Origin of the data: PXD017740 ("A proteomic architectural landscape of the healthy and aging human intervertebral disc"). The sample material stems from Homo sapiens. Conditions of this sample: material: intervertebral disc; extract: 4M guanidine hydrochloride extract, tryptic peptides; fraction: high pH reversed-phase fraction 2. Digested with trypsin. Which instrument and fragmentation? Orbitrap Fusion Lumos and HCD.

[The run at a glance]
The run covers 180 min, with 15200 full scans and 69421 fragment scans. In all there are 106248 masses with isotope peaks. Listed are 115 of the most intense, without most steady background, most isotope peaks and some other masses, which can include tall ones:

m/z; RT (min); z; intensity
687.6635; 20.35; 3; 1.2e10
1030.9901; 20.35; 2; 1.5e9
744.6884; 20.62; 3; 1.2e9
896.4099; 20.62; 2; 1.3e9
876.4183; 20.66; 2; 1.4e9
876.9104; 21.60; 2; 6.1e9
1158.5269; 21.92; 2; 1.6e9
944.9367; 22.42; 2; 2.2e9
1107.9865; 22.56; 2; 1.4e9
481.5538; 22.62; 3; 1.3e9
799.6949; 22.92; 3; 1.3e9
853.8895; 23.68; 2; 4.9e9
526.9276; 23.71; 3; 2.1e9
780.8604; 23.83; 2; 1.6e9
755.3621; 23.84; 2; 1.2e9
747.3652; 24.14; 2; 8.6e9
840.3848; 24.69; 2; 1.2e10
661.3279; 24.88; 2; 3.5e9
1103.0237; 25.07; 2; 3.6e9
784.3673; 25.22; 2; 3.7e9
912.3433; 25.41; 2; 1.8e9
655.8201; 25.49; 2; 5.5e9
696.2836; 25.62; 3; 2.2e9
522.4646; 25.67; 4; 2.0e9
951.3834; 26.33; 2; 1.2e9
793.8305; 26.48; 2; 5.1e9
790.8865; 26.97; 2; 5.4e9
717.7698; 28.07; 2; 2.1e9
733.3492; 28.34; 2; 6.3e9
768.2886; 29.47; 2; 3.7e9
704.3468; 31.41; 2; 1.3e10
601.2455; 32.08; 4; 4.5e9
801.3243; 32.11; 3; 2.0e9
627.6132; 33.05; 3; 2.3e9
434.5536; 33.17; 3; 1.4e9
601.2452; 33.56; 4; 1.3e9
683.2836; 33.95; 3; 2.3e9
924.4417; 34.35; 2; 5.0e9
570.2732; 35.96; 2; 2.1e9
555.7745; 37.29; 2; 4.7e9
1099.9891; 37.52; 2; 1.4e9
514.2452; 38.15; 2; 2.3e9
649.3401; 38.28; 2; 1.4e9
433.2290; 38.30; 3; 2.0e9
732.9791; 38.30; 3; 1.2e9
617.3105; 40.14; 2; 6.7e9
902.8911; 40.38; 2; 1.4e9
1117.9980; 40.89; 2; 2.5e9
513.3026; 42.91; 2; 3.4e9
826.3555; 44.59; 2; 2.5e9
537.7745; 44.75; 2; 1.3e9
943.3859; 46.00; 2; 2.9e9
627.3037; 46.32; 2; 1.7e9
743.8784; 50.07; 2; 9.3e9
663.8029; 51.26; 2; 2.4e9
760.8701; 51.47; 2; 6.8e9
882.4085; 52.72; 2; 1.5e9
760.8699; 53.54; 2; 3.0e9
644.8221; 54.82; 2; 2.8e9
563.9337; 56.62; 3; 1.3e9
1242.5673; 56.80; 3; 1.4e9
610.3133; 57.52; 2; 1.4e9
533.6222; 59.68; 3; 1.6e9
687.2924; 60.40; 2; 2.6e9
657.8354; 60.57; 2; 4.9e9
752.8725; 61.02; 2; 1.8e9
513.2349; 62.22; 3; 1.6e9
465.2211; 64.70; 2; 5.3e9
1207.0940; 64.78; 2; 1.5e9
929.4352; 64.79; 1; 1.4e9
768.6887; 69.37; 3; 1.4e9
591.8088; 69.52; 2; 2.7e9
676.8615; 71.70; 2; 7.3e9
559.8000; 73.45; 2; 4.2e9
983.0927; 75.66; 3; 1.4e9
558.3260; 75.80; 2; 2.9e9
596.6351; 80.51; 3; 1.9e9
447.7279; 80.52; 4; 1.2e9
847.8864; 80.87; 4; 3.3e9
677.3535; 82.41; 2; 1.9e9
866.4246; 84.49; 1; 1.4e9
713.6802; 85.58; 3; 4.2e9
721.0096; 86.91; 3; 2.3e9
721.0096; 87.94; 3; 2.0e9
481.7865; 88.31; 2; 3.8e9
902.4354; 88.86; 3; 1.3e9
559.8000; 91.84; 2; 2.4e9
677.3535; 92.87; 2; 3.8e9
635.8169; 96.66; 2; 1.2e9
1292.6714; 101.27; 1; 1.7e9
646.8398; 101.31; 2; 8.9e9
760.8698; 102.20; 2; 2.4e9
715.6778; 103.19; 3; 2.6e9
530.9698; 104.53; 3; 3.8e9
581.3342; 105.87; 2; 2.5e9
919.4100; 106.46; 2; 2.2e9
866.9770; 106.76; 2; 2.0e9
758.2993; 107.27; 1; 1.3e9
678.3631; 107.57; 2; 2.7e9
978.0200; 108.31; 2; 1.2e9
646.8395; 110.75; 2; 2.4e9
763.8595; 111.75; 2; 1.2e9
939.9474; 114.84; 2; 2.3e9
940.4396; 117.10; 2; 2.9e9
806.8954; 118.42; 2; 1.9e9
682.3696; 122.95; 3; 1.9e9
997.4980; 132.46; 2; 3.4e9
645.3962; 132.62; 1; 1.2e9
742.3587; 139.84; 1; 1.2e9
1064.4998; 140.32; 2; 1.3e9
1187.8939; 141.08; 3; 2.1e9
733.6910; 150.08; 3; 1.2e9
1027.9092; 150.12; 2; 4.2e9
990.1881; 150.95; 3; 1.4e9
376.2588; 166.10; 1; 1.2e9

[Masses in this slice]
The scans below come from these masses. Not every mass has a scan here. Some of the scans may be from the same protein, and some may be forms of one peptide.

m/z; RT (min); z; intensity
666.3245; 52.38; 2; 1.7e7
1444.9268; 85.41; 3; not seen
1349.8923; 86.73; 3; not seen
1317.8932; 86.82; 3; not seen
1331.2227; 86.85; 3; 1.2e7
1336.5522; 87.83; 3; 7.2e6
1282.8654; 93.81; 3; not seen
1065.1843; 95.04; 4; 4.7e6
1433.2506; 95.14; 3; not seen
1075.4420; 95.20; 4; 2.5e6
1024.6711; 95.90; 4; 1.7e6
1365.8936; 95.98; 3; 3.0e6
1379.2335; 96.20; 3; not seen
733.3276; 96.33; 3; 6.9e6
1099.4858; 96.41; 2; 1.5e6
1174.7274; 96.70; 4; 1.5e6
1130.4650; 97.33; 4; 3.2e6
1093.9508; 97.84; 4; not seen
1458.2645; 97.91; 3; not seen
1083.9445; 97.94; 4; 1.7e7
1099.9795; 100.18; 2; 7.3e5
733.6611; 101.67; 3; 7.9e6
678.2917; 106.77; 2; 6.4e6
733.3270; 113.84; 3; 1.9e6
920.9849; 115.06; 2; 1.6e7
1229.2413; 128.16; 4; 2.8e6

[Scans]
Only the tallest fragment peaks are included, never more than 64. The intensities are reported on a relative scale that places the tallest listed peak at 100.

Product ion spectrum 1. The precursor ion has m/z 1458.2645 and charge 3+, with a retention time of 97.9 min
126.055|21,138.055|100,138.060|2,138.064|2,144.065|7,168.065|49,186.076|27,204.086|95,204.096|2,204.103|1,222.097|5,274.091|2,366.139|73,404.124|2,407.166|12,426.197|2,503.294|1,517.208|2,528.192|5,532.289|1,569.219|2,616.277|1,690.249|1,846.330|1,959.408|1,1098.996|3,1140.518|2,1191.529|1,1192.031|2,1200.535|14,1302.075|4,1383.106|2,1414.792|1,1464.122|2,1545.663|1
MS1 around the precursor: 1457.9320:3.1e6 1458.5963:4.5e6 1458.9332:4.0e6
Leading candidate: DQC[Carbamidomethyl]IVDDITYNVNDTFHK carrying about 2175 Da of N-glycan of unsettled composition, taking the precursor as the M+1 isotope peak
Certainty: highly likely, 90%
What each peak is: 138.055 is ox HexNAc fragment; 204.086 is ox HexNAc; 366.139 is ox HexHexNAc; 168.065 is ox HexNAc-2H2O; 186.076 is ox HexNAc-H2O; 1200.535 is Y1++; 144.065 is ox HexNAc fragment; 528.192 is ox Hex2HexNAc; 1302.075 is Y2++; 1098.996 is Y0++; 1383.106 is Y3++; 517.208 is b4+; 1464.122 is Y4++; 404.124 is b3+; 846.330 is b7+; 532.289 is y4+; 959.408 is b8+; 616.277 is b5+

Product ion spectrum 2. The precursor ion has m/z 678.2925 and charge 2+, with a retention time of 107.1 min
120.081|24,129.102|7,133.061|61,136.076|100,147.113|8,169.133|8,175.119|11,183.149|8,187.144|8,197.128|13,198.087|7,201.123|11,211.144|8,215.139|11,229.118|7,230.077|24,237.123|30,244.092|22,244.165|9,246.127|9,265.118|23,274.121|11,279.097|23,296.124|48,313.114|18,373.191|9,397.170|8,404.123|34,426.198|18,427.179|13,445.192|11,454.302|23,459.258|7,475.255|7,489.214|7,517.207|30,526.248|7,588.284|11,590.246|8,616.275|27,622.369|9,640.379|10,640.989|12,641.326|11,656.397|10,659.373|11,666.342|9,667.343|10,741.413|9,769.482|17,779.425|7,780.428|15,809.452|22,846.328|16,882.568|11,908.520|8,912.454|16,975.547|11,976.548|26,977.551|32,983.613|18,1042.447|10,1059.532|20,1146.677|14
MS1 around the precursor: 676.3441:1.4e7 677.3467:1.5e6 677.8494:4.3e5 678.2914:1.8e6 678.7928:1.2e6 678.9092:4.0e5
Leading candidate: DQC[Carbamidomethyl]IVDDITYN
Certainty: almost certain, 99%
What each peak is: 136.076 is imm(Y); 133.061 is y1+; 296.124 is y2+; 404.123 is b3+; 517.207 is b4+; 616.275 is b5+; 279.097 is y2-NH3+; 244.092 is b2+; 846.328 is b7+; 445.192 is internal DDIT; 588.284 is a5+; 1042.447 is b9-H2O+; 373.191 is internal C[Carbamidomethyl]IV; 397.170 is y3+; 489.214 is a4+

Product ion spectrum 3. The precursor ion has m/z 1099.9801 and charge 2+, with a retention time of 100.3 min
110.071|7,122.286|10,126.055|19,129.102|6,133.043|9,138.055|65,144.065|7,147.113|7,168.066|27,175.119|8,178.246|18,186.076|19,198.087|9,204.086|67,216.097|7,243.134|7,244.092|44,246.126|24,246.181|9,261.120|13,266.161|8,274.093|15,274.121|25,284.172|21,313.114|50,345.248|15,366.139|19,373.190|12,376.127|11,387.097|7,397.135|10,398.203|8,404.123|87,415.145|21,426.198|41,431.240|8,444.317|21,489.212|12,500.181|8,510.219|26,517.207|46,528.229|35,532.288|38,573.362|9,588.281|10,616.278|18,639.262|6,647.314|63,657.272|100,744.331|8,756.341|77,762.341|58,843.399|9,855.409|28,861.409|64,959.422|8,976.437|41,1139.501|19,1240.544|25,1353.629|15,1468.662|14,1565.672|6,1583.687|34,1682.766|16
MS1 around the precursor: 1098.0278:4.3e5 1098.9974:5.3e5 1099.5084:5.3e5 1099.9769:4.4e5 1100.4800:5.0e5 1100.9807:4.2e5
Against scan 2, the neutral mass is about 843.38 Da heavier. Shared peaks include scan 2's b2+, b3+, b4+ and b5+. Shifted by that mass: that scan's y1+ to 976.437 (y8+ here), y2+ to 1139.501 (y9+ here), y3+ to 1240.544 (y10+ here).
Leading candidate: DQC[Carbamidomethyl]IVDDITYN[Deamidated]VN[Deamidated]DTFHK
Certainty: almost certain, 99%
What each peak is: 404.123 is b3+; 861.409 is y7+; 647.314 is y5+; 762.341 is y6+; 517.207 is b4+; 244.092 is b2+; 976.437 is y8+; 532.288 is y4+; 1583.687 is y13+; 1240.544 is y10+; 274.121 is internal C[Carbamidomethyl]I; 246.126 is internal C[Carbamidomethyl]I-CO; 284.172 is y2+; 1139.501 is y9+; 616.278 is b5+; 1682.766 is y14+; 1353.629 is y11+; 1468.662 is y12+; 489.212 is a4+; 373.190 is internal C[Carbamidomethyl]IV; 376.127 is a3+; 588.281 is a5+; 133.043 is imm(C(cam)); 843.399 is y7-H2O+; 431.240 is y3+; 959.422 is b8+; 500.181 is b4-NH3+; 744.331 is y6-H2O+; 266.161 is y2-H2O+; 110.071 is imm(H); 147.113 is y1+; 216.097 is a2+; 387.097 is b3-NH3+; 1565.672 is y13-H2O+; 129.102 is y1-H2O+

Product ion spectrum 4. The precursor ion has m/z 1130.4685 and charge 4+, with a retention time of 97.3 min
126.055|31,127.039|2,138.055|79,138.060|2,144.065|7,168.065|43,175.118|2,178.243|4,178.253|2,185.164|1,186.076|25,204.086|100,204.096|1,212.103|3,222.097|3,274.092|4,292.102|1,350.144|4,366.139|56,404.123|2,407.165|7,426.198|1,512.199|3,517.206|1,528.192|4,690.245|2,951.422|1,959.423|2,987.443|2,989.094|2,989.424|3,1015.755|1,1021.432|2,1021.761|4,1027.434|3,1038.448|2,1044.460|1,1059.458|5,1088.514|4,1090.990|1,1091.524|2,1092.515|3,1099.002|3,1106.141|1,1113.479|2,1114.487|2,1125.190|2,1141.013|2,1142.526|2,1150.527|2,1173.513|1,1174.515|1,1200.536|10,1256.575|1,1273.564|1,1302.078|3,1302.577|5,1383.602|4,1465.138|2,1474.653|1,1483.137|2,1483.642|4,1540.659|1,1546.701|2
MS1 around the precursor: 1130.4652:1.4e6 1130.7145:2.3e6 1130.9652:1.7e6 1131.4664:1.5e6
Leading candidate: no peptide assigned

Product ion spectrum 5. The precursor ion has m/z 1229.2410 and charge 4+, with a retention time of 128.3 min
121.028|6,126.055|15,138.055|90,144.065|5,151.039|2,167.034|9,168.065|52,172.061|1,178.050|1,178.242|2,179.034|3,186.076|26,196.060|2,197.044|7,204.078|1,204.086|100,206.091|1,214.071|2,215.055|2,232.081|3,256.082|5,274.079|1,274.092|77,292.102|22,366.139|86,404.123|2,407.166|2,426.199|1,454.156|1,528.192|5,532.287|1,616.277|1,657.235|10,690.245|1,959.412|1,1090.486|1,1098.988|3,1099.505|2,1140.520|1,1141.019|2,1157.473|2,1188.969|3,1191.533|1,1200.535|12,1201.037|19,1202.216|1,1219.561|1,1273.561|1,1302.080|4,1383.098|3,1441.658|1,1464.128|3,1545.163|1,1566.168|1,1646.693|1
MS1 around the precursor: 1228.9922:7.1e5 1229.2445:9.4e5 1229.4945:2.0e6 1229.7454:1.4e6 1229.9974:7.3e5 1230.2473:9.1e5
Leading candidate: DQC[Carbamidomethyl]IVDDITYNVN[Glycan:HexNAc5Hex6Fuc1NeuAc2]DTFHK as its M+1 isotope
Certainty: highly likely, 90%
What each peak is: 204.086 is ox HexNAc; 138.055 is ox HexNAc fragment; 366.139 is ox HexHexNAc; 274.092 is ox NeuAc-H2O; 168.065 is ox HexNAc-2H2O; 186.076 is ox HexNAc-H2O; 292.102 is ox NeuAc; 1201.037 is Y1++ 13C; 1200.535 is Y1++; 657.235 is ox HexHexNAcNeuAc; 528.192 is ox Hex2HexNAc; 144.065 is ox HexNAc fragment; 1302.080 is Y2++; 1464.128 is Y4++; 1098.988 is Y0++; 1383.098 is Y3++; 404.123 is b3+; 1545.163 is Y5++; 532.287 is y4+; 959.412 is b8+; 1273.561 is Y1+Fuc++; 616.277 is b5+

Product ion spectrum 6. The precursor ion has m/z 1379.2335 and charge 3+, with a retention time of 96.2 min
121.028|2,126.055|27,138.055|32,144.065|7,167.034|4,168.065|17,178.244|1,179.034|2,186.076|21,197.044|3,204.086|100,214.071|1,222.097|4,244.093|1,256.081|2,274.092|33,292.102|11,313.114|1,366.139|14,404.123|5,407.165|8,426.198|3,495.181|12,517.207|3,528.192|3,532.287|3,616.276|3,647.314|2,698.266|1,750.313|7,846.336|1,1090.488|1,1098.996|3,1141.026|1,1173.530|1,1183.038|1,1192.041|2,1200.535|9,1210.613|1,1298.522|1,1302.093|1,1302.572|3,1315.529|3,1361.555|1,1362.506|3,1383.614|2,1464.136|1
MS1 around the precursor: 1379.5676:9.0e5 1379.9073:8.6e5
Leading candidate: DQC[Carbamidomethyl]IVDDITYNVNDTFHK carrying about 1939 Da of N-glycan of unsettled composition
Certainty: highly likely, 90%
What each peak is: 204.086 is ox HexNAc; 274.092 is ox NeuAc-H2O; 138.055 is ox HexNAc fragment; 186.076 is ox HexNAc-H2O; 168.065 is ox HexNAc-2H2O; 366.139 is ox HexHexNAc; 292.102 is ox NeuAc; 1200.535 is Y1++; 144.065 is ox HexNAc fragment; 404.123 is b3+; 517.207 is b4+; 532.287 is y4+; 528.192 is ox Hex2HexNAc; 1098.996 is Y0++; 616.276 is b5+; 647.314 is y5+; 846.336 is b7+; 244.093 is b2+; 1464.136 is Y4++

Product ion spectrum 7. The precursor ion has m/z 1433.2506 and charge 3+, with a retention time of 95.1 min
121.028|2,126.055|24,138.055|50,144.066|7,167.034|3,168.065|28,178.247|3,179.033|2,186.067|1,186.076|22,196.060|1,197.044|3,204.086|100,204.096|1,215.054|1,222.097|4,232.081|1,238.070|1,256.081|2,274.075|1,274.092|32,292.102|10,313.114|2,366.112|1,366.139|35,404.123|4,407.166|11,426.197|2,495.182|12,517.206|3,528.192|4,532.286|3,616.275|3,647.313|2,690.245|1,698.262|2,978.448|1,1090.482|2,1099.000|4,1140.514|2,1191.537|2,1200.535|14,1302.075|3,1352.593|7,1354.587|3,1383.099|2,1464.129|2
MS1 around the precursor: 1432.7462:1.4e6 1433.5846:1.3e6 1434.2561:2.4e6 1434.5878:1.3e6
Leading candidate: DQC[Carbamidomethyl]IVDDITYNVNDTFHK, glycosylated (about 2101 Da of glycan, composition uncertain)
Certainty: highly likely, 90%
What each peak is: 204.086 is ox HexNAc; 138.055 is ox HexNAc fragment; 366.139 is ox HexHexNAc; 274.092 is ox NeuAc-H2O; 168.065 is ox HexNAc-2H2O; 186.076 is ox HexNAc-H2O; 1200.535 is Y1++; 292.102 is ox NeuAc; 144.066 is ox HexNAc fragment; 528.192 is ox Hex2HexNAc; 404.123 is b3+; 1099.000 is Y0++; 517.206 is b4+; 1302.075 is Y2++; 532.286 is y4+; 616.275 is b5+; 1383.099 is Y3++; 647.313 is y5+; 1464.129 is Y4++

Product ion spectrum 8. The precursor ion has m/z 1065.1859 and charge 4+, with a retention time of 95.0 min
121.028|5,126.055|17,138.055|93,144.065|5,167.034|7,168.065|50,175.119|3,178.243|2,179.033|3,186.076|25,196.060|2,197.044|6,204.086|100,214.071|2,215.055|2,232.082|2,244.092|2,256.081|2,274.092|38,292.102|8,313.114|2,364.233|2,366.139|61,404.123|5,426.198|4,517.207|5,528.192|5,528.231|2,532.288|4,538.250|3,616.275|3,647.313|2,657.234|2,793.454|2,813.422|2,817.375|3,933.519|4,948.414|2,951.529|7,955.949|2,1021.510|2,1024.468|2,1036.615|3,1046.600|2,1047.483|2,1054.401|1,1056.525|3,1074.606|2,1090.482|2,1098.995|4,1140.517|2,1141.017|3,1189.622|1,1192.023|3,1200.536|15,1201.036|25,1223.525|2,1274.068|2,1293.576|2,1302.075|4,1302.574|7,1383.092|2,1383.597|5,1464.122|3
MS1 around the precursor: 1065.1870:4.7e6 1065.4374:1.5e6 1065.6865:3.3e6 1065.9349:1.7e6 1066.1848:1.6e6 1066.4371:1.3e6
Leading candidate: DQC[Carbamidomethyl]IVDDITYNVNDTFHK plus an N-glycan near 2061 Da; its composition is open
Certainty: highly likely, 90%
What each peak is: 204.086 is ox HexNAc; 138.055 is ox HexNAc fragment; 366.139 is ox HexHexNAc; 168.065 is ox HexNAc-2H2O; 1201.036 is Y1++ 13C; 186.076 is ox HexNAc-H2O; 1200.536 is Y1++; 1302.574 is Y2++ 13C; 404.123 is b3+; 144.065 is ox HexNAc fragment; 1383.597 is Y3++ 13C; 517.207 is b4+; 528.192 is ox Hex2HexNAc; 532.288 is y4+; 1302.075 is Y2++; 1098.995 is Y0++; 616.275 is b5+; 1464.122 is Y4++; 647.313 is y5+; 1383.092 is Y3++; 244.092 is b2+; 1223.525 is b10+

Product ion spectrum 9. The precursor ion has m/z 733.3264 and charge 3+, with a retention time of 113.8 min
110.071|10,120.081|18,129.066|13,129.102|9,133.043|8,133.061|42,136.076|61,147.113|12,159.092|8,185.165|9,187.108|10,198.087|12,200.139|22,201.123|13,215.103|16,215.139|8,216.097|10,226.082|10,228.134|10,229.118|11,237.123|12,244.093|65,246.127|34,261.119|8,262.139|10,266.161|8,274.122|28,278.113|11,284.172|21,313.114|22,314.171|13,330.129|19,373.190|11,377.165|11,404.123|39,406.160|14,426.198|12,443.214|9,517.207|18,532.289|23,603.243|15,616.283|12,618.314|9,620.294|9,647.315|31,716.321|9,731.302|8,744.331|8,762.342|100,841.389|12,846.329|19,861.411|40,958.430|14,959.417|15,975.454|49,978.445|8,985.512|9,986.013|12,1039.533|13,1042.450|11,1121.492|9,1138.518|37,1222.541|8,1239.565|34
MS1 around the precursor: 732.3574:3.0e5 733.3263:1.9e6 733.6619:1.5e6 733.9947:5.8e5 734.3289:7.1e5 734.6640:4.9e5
Relative to scan 3, this peptide measures about 0.99 Da lighter. Recurring here: that scan's b4+, b8+, y1+, y2+, y4+, y5+, y6+ and y7+. Shifted by that mass: that scan's y8+ to 975.454, y9+ to 1138.518, y10+ to 1239.565.
Leading candidate: DQC[Carbamidomethyl]IVDDITYNVN[Deamidated]DTFHK
Certainty: almost certain, 99%
What each peak is: 762.342 is y6+; 244.093 is b2+; 136.076 is imm(Y); 975.454 is y8+; 861.411 is y7+; 404.123 is b3+; 1138.518 is y9+; 1239.565 is y10+; 246.127 is internal C[Carbamidomethyl]I-CO; 647.315 is y5+; 274.122 is internal C[Carbamidomethyl]I; 532.289 is y4+; 284.172 is y2+; 846.329 is b7+; 330.129 is internal VDD; 120.081 is imm(F); 517.207 is b4+; 215.103 is internal VD; 959.417 is b8+; 958.430 is y8-NH3+; 201.123 is internal DI-CO; 147.113 is y1+; 841.389 is y14++; 229.118 is internal DI; 1042.450 is b9-H2O+; 373.190 is internal C[Carbamidomethyl]IV; 278.113 is internal YN; 187.108 is internal VD-CO; 216.097 is a2+; 226.082 is b2-H2O+; 110.071 is imm(H); 443.214 is internal IVDD; 1121.492 is y9-NH3+; 129.102 is y1-H2O+; 744.331 is y6-H2O+; 1222.541 is y10-NH3+; 266.161 is y2-H2O+; 731.302 is b6+; 133.043 is imm(C(cam)); 215.139 is internal IT

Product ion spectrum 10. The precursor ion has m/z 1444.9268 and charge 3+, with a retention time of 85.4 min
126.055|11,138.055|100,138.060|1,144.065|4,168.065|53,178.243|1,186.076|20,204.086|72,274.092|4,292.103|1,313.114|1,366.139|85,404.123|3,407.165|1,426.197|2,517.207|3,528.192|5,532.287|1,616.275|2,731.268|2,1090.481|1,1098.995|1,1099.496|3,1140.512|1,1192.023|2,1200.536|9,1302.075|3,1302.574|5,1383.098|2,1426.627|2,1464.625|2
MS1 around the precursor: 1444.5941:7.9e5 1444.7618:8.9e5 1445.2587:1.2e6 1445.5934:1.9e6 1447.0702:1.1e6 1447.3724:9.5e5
Leading candidate: DQC[Carbamidomethyl]IVDDITYNVNDTFHK, glycosylated (about 2134 Da of glycan, composition uncertain), taking the precursor as the M+2 isotope peak
Certainty: highly likely, 90%
What each peak is: 138.055 is ox HexNAc fragment; 366.139 is ox HexHexNAc; 204.086 is ox HexNAc; 168.065 is ox HexNAc-2H2O; 186.076 is ox HexNAc-H2O; 1200.536 is Y1++; 1302.574 is Y2++ 13C; 528.192 is ox Hex2HexNAc; 144.065 is ox HexNAc fragment; 404.123 is b3+; 1302.075 is Y2++; 517.207 is b4+; 1099.496 is Y0++ 13C; 616.275 is b5+; 1383.098 is Y3++; 1098.995 is Y0++; 532.287 is y4+

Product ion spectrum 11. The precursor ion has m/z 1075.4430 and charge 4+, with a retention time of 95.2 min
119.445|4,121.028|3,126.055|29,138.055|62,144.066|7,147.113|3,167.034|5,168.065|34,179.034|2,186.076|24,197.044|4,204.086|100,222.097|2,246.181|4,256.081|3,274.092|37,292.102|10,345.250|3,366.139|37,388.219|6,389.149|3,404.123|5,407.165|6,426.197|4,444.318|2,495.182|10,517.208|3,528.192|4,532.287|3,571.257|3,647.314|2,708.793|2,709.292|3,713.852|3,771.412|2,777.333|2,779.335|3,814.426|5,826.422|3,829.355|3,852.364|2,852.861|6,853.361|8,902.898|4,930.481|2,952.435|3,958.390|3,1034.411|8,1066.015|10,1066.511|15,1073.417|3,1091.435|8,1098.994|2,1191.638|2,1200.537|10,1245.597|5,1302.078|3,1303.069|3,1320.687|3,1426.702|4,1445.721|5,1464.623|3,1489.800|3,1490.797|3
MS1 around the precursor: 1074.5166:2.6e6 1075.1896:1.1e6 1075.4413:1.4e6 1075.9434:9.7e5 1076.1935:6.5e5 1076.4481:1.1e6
Leading candidate: DQC[Carbamidomethyl]IVDDITYNVNDTFHK, glycosylated (about 2102 Da of glycan, composition uncertain)
Certainty: highly likely, 90%
What each peak is: 204.086 is ox HexNAc; 138.055 is ox HexNAc fragment; 366.139 is ox HexHexNAc; 168.065 is ox HexNAc-2H2O; 186.076 is ox HexNAc-H2O; 1200.537 is Y1++; 144.066 is ox HexNAc fragment; 404.123 is b3+; 528.192 is ox Hex2HexNAc; 532.287 is y4+; 517.208 is b4+; 147.113 is y1+; 1302.078 is Y2++; 1098.994 is Y0++; 647.314 is y5+

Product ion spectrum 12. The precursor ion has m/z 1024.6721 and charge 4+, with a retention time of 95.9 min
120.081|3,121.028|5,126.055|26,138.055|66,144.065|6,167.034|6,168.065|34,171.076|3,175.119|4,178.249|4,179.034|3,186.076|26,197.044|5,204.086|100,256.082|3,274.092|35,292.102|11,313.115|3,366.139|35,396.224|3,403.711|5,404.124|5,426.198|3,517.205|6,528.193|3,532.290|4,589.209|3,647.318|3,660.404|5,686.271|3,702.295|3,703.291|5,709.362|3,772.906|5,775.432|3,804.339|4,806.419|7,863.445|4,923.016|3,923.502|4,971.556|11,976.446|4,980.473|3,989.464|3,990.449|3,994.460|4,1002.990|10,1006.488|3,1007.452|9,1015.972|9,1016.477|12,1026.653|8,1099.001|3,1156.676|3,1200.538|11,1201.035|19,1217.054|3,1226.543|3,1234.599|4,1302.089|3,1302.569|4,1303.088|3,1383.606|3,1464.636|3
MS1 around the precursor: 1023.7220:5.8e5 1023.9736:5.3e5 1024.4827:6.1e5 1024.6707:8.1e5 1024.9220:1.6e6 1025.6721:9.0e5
Leading candidate: DQC[Carbamidomethyl]IVDDITYNVNDTFHK with an N-glycan of about 1899 Da, composition not settled
Certainty: highly likely, 90%
What each peak is: 204.086 is ox HexNAc; 138.055 is ox HexNAc fragment; 366.139 is ox HexHexNAc; 168.065 is ox HexNAc-2H2O; 186.076 is ox HexNAc-H2O; 1201.035 is Y1++ 13C; 1200.538 is Y1++; 144.065 is ox HexNAc fragment; 517.205 is b4+; 404.124 is b3+; 532.290 is y4+; 647.318 is y5+; 528.193 is ox Hex2HexNAc; 1099.001 is Y0++; 1302.089 is Y2++; 120.081 is imm(F)

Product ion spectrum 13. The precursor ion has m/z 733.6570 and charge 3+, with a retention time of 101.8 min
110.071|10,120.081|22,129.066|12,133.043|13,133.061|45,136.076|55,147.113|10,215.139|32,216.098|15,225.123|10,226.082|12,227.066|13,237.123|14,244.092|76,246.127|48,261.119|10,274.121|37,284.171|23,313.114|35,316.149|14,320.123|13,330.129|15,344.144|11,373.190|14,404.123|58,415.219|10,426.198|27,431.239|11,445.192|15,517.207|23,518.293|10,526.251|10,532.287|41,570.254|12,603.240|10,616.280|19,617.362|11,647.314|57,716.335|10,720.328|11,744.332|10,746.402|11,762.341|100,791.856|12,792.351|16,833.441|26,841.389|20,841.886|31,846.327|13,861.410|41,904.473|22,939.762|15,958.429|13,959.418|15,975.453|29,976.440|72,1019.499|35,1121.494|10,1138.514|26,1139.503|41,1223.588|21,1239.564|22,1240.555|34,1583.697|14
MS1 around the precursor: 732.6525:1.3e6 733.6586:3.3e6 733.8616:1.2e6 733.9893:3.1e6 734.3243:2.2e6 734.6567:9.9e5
Same neutral mass as scan 3, at another charge, but 2 min later. The peaks in common include scan 3's y4+, y5+, y6+, y7+, y8+, y9+, y10+ and y13+.
Leading candidate: DQC[Carbamidomethyl]IVDDITYN[Deamidated]VN[Deamidated]DTFHK
Certainty: highly likely, 90%
What each peak is: 762.341 is y6+; 244.092 is b2+; 976.440 is y8+; 404.123 is b3+; 647.314 is y5+; 136.076 is imm(Y); 246.127 is internal C[Carbamidomethyl]I-CO; 861.410 is y7+; 532.287 is y4+; 1139.503 is y9+; 274.121 is internal C[Carbamidomethyl]I; 1240.555 is y10+; 215.139 is internal IT; 841.886 is y14++; 517.207 is b4+; 284.171 is y2+; 120.081 is imm(F); 616.280 is b5+; 792.351 is y13++; 216.098 is a2+; 445.192 is internal DDIT; 959.418 is b8+; 330.129 is internal VDD; 1583.697 is y13+; 373.190 is internal C[Carbamidomethyl]IV; 133.043 is imm(C(cam)); 846.327 is b7+; 958.429 is y8-H2O+; 227.066 is b2-NH3+; 570.254 is y9++; 226.082 is b2-H2O+; 344.144 is internal DDI; 431.239 is y3+; 147.113 is y1+; 1121.494 is y9-H2O+; 744.332 is y6-H2O+; 110.071 is imm(H)

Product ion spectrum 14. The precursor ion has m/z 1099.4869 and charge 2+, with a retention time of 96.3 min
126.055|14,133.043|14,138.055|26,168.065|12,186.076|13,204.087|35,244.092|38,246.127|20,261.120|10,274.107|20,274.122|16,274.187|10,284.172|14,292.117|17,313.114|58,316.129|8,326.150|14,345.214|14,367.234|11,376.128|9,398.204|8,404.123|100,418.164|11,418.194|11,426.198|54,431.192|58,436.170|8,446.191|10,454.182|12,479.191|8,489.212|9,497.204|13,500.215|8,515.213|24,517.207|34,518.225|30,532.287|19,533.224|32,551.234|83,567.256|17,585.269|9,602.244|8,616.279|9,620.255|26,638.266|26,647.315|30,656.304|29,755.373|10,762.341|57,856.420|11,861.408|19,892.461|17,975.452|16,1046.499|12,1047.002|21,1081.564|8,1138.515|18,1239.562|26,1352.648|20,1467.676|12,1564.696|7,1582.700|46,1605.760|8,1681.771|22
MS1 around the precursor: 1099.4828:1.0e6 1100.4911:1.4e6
The same neutral mass as scan 9, in a different charge state, but 18 min earlier. Shared peaks include scan 9's y2+, y4+, y5+, y6+, y7+, y8+, y9+ and y10+.
Leading candidate: DQC[Carbamidomethyl]IVDDITYNVN[Deamidated]DTFHK
Certainty: almost certain, 99%
What each peak is: 404.123 is b3+; 762.341 is y6+; 1582.700 is y13+; 244.092 is b2+; 517.207 is b4+; 647.315 is y5+; 1239.562 is y10+; 1681.771 is y14+; 1352.648 is y11+; 532.287 is y4+; 861.408 is y7+; 1138.515 is y9+; 975.452 is y8+; 133.043 is imm(C(cam)); 284.172 is y2+; 1467.676 is y12+; 376.128 is a3+; 616.279 is b5+; 489.212 is a4+; 1564.696 is y13-H2O+

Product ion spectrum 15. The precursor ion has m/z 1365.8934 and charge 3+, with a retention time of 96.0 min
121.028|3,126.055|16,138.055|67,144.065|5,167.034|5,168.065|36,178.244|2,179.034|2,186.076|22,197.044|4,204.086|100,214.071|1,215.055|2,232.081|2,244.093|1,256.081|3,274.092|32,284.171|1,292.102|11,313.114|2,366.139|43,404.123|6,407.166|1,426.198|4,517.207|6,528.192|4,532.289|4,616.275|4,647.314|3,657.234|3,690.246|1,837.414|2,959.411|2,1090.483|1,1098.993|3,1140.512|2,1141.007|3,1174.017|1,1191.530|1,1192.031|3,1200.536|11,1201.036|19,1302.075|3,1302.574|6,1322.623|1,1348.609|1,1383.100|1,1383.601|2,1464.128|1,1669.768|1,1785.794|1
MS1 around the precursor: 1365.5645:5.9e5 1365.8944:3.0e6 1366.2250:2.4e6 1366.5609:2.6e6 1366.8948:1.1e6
Leading candidate: DQC[Carbamidomethyl]IVDDITYNVNDTFHK carrying about 1899 Da of N-glycan of unsettled composition
Certainty: highly likely, 90%
What each peak is: 204.086 is ox HexNAc; 138.055 is ox HexNAc fragment; 366.139 is ox HexHexNAc; 168.065 is ox HexNAc-2H2O; 186.076 is ox HexNAc-H2O; 1201.036 is Y1++ 13C; 1200.536 is Y1++; 1302.574 is Y2++ 13C; 517.207 is b4+; 404.123 is b3+; 144.065 is ox HexNAc fragment; 528.192 is ox Hex2HexNAc; 532.289 is y4+; 616.275 is b5+; 1098.993 is Y0++; 647.314 is y5+; 1302.075 is Y2++; 1383.601 is Y3++ 13C; 959.411 is b8+; 244.093 is b2+; 1383.100 is Y3++; 1464.128 is Y4++; 284.171 is y2+

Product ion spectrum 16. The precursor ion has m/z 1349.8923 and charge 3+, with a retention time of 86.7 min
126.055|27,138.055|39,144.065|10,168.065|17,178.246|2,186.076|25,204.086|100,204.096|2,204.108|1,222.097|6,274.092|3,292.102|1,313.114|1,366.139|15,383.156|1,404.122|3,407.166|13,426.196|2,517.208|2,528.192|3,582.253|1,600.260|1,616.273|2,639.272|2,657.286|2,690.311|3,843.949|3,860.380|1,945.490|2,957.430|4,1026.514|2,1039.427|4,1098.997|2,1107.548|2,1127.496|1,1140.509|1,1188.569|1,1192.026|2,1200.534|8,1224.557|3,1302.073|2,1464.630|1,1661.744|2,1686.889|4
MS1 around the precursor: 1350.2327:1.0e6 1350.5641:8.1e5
Leading candidate: unassigned

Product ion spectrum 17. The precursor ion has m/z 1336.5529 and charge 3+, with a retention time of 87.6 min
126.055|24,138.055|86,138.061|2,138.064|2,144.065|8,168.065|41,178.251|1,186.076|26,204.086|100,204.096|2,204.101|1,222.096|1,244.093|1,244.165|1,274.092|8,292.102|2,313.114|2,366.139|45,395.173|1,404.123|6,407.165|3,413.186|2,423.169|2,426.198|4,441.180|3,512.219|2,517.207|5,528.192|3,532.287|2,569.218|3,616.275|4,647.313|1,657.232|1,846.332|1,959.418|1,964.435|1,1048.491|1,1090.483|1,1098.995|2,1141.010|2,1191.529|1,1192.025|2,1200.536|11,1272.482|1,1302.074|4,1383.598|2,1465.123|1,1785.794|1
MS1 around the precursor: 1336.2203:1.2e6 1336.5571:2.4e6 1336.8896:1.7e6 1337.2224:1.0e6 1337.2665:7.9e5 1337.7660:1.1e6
Leading candidate: DQC[Carbamidomethyl]IVDDITYNVNDTFHK plus an N-glycan near 1810 Da; its composition is open, taking the precursor as the M+1 isotope peak
Certainty: highly likely, 90%
What each peak is: 204.086 is ox HexNAc; 138.055 is ox HexNAc fragment; 366.139 is ox HexHexNAc; 168.065 is ox HexNAc-2H2O; 186.076 is ox HexNAc-H2O; 1200.536 is Y1++; 144.065 is ox HexNAc fragment; 404.123 is b3+; 517.207 is b4+; 1302.074 is Y2++; 616.275 is b5+; 528.192 is ox Hex2HexNAc; 1098.995 is Y0++; 532.287 is y4+; 959.418 is b8+; 244.093 is b2+; 647.313 is y5+; 846.332 is b7+

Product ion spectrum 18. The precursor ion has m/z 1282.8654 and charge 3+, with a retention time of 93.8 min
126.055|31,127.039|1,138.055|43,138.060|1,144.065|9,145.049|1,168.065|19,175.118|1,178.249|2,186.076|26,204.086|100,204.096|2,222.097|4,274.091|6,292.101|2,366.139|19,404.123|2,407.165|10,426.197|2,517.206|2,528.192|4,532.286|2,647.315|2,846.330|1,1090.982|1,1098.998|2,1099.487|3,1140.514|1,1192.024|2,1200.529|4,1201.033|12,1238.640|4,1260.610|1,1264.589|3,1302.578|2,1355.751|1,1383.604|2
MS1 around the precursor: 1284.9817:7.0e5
Leading candidate: DQC[Carbamidomethyl]IVDDITYNVNDTFHK, glycosylated (about 1648 Da of glycan, composition uncertain), taking the precursor as the M+2 isotope peak
Certainty: highly likely, 90%
What each peak is: 204.086 is ox HexNAc; 138.055 is ox HexNAc fragment; 186.076 is ox HexNAc-H2O; 168.065 is ox HexNAc-2H2O; 366.139 is ox HexHexNAc; 144.065 is ox HexNAc fragment; 1200.529 is Y1++; 528.192 is ox Hex2HexNAc; 404.123 is b3+; 532.286 is y4+; 1098.998 is Y0++; 647.315 is y5+; 517.206 is b4+; 846.330 is b7+

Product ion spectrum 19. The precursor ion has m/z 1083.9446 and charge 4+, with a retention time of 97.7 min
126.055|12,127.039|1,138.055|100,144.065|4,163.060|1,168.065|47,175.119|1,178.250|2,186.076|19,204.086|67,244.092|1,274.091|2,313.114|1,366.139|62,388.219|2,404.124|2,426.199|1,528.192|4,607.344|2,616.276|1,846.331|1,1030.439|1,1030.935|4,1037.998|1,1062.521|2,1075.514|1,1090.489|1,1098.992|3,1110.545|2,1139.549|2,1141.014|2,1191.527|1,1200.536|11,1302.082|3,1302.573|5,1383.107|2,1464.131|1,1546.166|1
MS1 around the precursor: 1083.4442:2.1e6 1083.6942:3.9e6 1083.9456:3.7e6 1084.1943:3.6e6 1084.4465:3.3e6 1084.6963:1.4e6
Leading candidate: DQC[Carbamidomethyl]IVDDITYNVNDTFHK carrying about 2134 Da of N-glycan of unsettled composition, taking the precursor as the M+2 isotope peak
Certainty: highly likely, 90%
What each peak is: 138.055 is ox HexNAc fragment; 204.086 is ox HexNAc; 366.139 is ox HexHexNAc; 168.065 is ox HexNAc-2H2O; 186.076 is ox HexNAc-H2O; 1200.536 is Y1++; 1302.573 is Y2++ 13C; 144.065 is ox HexNAc fragment; 528.192 is ox Hex2HexNAc; 1098.992 is Y0++; 1302.082 is Y2++; 1383.107 is Y3++; 404.124 is b3+; 1030.439 is Y5+++; 1464.131 is Y4++; 616.276 is b5+; 244.092 is b2+; 846.331 is b7+

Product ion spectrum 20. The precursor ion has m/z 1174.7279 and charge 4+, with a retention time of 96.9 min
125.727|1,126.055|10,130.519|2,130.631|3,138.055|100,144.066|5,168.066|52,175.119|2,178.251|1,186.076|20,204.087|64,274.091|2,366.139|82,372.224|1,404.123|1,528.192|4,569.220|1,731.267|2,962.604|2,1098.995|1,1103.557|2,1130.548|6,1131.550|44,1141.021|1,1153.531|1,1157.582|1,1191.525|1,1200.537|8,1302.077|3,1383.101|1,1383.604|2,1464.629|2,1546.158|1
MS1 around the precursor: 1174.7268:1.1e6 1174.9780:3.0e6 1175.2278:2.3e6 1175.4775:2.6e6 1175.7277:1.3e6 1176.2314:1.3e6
Leading candidate: unknown

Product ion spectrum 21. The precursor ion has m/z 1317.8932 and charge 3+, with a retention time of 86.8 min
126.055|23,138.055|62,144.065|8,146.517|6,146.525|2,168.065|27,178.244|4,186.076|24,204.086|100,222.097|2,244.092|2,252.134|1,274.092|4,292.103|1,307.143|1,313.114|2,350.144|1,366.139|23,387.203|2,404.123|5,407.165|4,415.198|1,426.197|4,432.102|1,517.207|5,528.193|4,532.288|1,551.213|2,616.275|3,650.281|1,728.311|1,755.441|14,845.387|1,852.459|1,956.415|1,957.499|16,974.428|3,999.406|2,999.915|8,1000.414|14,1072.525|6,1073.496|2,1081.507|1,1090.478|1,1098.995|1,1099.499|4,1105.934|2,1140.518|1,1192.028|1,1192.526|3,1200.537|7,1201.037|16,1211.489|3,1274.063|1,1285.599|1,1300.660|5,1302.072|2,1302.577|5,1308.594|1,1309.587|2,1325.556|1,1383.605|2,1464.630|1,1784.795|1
Leading candidate: DQC[Carbamidomethyl]IVDDITYNVNDTFHK carrying about 1753 Da of N-glycan of unsettled composition, taking the precursor as the M+2 isotope peak
Certainty: highly likely, 90%
What each peak is: 204.086 is ox HexNAc; 138.055 is ox HexNAc fragment; 168.065 is ox HexNAc-2H2O; 186.076 is ox HexNAc-H2O; 366.139 is ox HexHexNAc; 1201.037 is Y1++ 13C; 144.065 is ox HexNAc fragment; 1200.537 is Y1++; 404.123 is b3+; 517.207 is b4+; 1302.577 is Y2++ 13C; 528.193 is ox Hex2HexNAc; 616.275 is b5+; 244.092 is b2+; 1302.072 is Y2++; 1098.995 is Y0++; 532.288 is y4+

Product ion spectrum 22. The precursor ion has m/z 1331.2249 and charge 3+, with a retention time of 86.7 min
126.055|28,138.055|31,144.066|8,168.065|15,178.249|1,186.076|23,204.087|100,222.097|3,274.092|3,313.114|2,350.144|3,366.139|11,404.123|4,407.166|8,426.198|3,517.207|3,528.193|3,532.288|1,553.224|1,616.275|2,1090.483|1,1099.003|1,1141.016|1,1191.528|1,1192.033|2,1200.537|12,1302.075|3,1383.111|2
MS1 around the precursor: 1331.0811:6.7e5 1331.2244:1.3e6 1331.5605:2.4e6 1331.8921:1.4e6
Leading candidate: DQC[Carbamidomethyl]IVDDITYNVNDTFHK carrying about 1794 Da of N-glycan of unsettled composition, taking the precursor as the M+1 isotope peak
Certainty: highly likely, 90%
What each peak is: 204.087 is ox HexNAc; 138.055 is ox HexNAc fragment; 186.076 is ox HexNAc-H2O; 168.065 is ox HexNAc-2H2O; 1200.537 is Y1++; 366.139 is ox HexHexNAc; 144.066 is ox HexNAc fragment; 404.123 is b3+; 517.207 is b4+; 528.193 is ox Hex2HexNAc; 1302.075 is Y2++; 616.275 is b5+; 1383.111 is Y3++; 1099.003 is Y0++; 532.288 is y4+

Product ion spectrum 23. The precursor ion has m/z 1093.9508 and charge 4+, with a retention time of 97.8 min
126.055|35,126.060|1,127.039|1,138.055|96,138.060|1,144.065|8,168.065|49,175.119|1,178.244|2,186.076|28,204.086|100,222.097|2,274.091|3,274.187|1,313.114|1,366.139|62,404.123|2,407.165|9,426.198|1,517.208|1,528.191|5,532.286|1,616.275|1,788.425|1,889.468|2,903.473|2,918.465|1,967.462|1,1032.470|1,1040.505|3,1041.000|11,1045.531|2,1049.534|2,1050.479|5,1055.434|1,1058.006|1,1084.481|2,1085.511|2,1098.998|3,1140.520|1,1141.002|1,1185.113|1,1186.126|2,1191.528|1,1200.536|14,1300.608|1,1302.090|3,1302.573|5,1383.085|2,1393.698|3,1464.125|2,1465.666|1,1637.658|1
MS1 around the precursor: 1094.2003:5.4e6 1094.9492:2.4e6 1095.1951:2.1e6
Leading candidate: DQC[Carbamidomethyl]IVDDITYNVNDTFHK, glycosylated (about 2175 Da of glycan, composition uncertain), taking the precursor as the M+1 isotope peak
Certainty: highly likely, 90%
What each peak is: 204.086 is ox HexNAc; 138.055 is ox HexNAc fragment; 366.139 is ox HexHexNAc; 168.065 is ox HexNAc-2H2O; 186.076 is ox HexNAc-H2O; 1200.536 is Y1++; 144.065 is ox HexNAc fragment; 528.191 is ox Hex2HexNAc; 1302.090 is Y2++; 1098.998 is Y0++; 1383.085 is Y3++; 404.123 is b3+; 1464.125 is Y4++; 1032.470 is y17-H2O++; 532.286 is y4+; 517.208 is b4+; 616.275 is b5+

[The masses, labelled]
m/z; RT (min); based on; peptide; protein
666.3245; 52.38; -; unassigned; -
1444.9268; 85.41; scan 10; DQC[Carbamidomethyl]IVDDITYNVNDTFHK carrying about 2134 Da of N-glycan of unsettled composition, taking the precursor as the M+2 isotope peak; FN1
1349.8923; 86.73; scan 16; unassigned; -
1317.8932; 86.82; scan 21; DQC[Carbamidomethyl]IVDDITYNVNDTFHK with an N-glycan of about 1753 Da, composition not settled, taking the precursor as the M+2 isotope peak; FN1
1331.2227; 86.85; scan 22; DQC[Carbamidomethyl]IVDDITYNVNDTFHK, glycosylated (about 1794 Da of glycan, composition uncertain), taking the precursor as the M+1 isotope peak; FN1
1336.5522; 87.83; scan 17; DQC[Carbamidomethyl]IVDDITYNVNDTFHK with an N-glycan of about 1810 Da, composition not settled, taking the precursor as the M+1 isotope peak; FN1
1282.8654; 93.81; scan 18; DQC[Carbamidomethyl]IVDDITYNVNDTFHK carrying about 1648 Da of N-glycan of unsettled composition, taking the precursor as the M+2 isotope peak; FN1
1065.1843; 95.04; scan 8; DQC[Carbamidomethyl]IVDDITYNVNDTFHK plus an N-glycan near 2061 Da; its composition is open; FN1
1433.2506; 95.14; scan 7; DQC[Carbamidomethyl]IVDDITYNVNDTFHK with an N-glycan of about 2101 Da, composition not settled; FN1
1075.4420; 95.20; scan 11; DQC[Carbamidomethyl]IVDDITYNVNDTFHK carrying about 2102 Da of N-glycan of unsettled composition; FN1
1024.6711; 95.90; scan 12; DQC[Carbamidomethyl]IVDDITYNVNDTFHK plus an N-glycan near 1899 Da; its composition is open; FN1
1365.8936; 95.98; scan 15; DQC[Carbamidomethyl]IVDDITYNVNDTFHK carrying about 1899 Da of N-glycan of unsettled composition; FN1
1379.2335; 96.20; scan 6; DQC[Carbamidomethyl]IVDDITYNVNDTFHK with an N-glycan of about 1939 Da, composition not settled; FN1
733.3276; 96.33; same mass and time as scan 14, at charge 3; DQC[Carbamidomethyl]IVDDITYNVN[Deamidated]DTFHK; FN1
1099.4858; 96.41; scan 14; DQC[Carbamidomethyl]IVDDITYNVN[Deamidated]DTFHK; FN1
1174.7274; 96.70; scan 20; unassigned; -
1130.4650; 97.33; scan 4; unassigned; -
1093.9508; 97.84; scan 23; DQC[Carbamidomethyl]IVDDITYNVNDTFHK carrying about 2175 Da of N-glycan of unsettled composition, taking the precursor as the M+1 isotope peak; FN1
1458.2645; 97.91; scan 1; DQC[Carbamidomethyl]IVDDITYNVNDTFHK carrying about 2175 Da of N-glycan of unsettled composition, taking the precursor as the M+1 isotope peak; FN1
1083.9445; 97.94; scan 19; DQC[Carbamidomethyl]IVDDITYNVNDTFHK plus an N-glycan near 2134 Da; its composition is open, taking the precursor as the M+2 isotope peak; FN1
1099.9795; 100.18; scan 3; DQC[Carbamidomethyl]IVDDITYN[Deamidated]VN[Deamidated]DTFHK; FN1
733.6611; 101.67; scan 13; DQC[Carbamidomethyl]IVDDITYN[Deamidated]VN[Deamidated]DTFHK; FN1
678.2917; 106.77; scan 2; DQC[Carbamidomethyl]IVDDITYN; FN1
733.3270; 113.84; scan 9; DQC[Carbamidomethyl]IVDDITYNVN[Deamidated]DTFHK; FN1
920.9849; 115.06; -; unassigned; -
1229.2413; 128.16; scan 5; DQC[Carbamidomethyl]IVDDITYNVN[Glycan:HexNAc5Hex6Fuc1NeuAc2]DTFHK as its M+1 isotope; FN1

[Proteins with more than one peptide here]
- Scans 1, 2, 3, 5, 6, 7, 8, 9, 10, 11, 12, 13, 14, 15, 17, 18, 19, 21, 22 and 23: 2 peptides of Fibronectin (FN1, P02751). These scans cover residues 516-533 of its 2477 residues.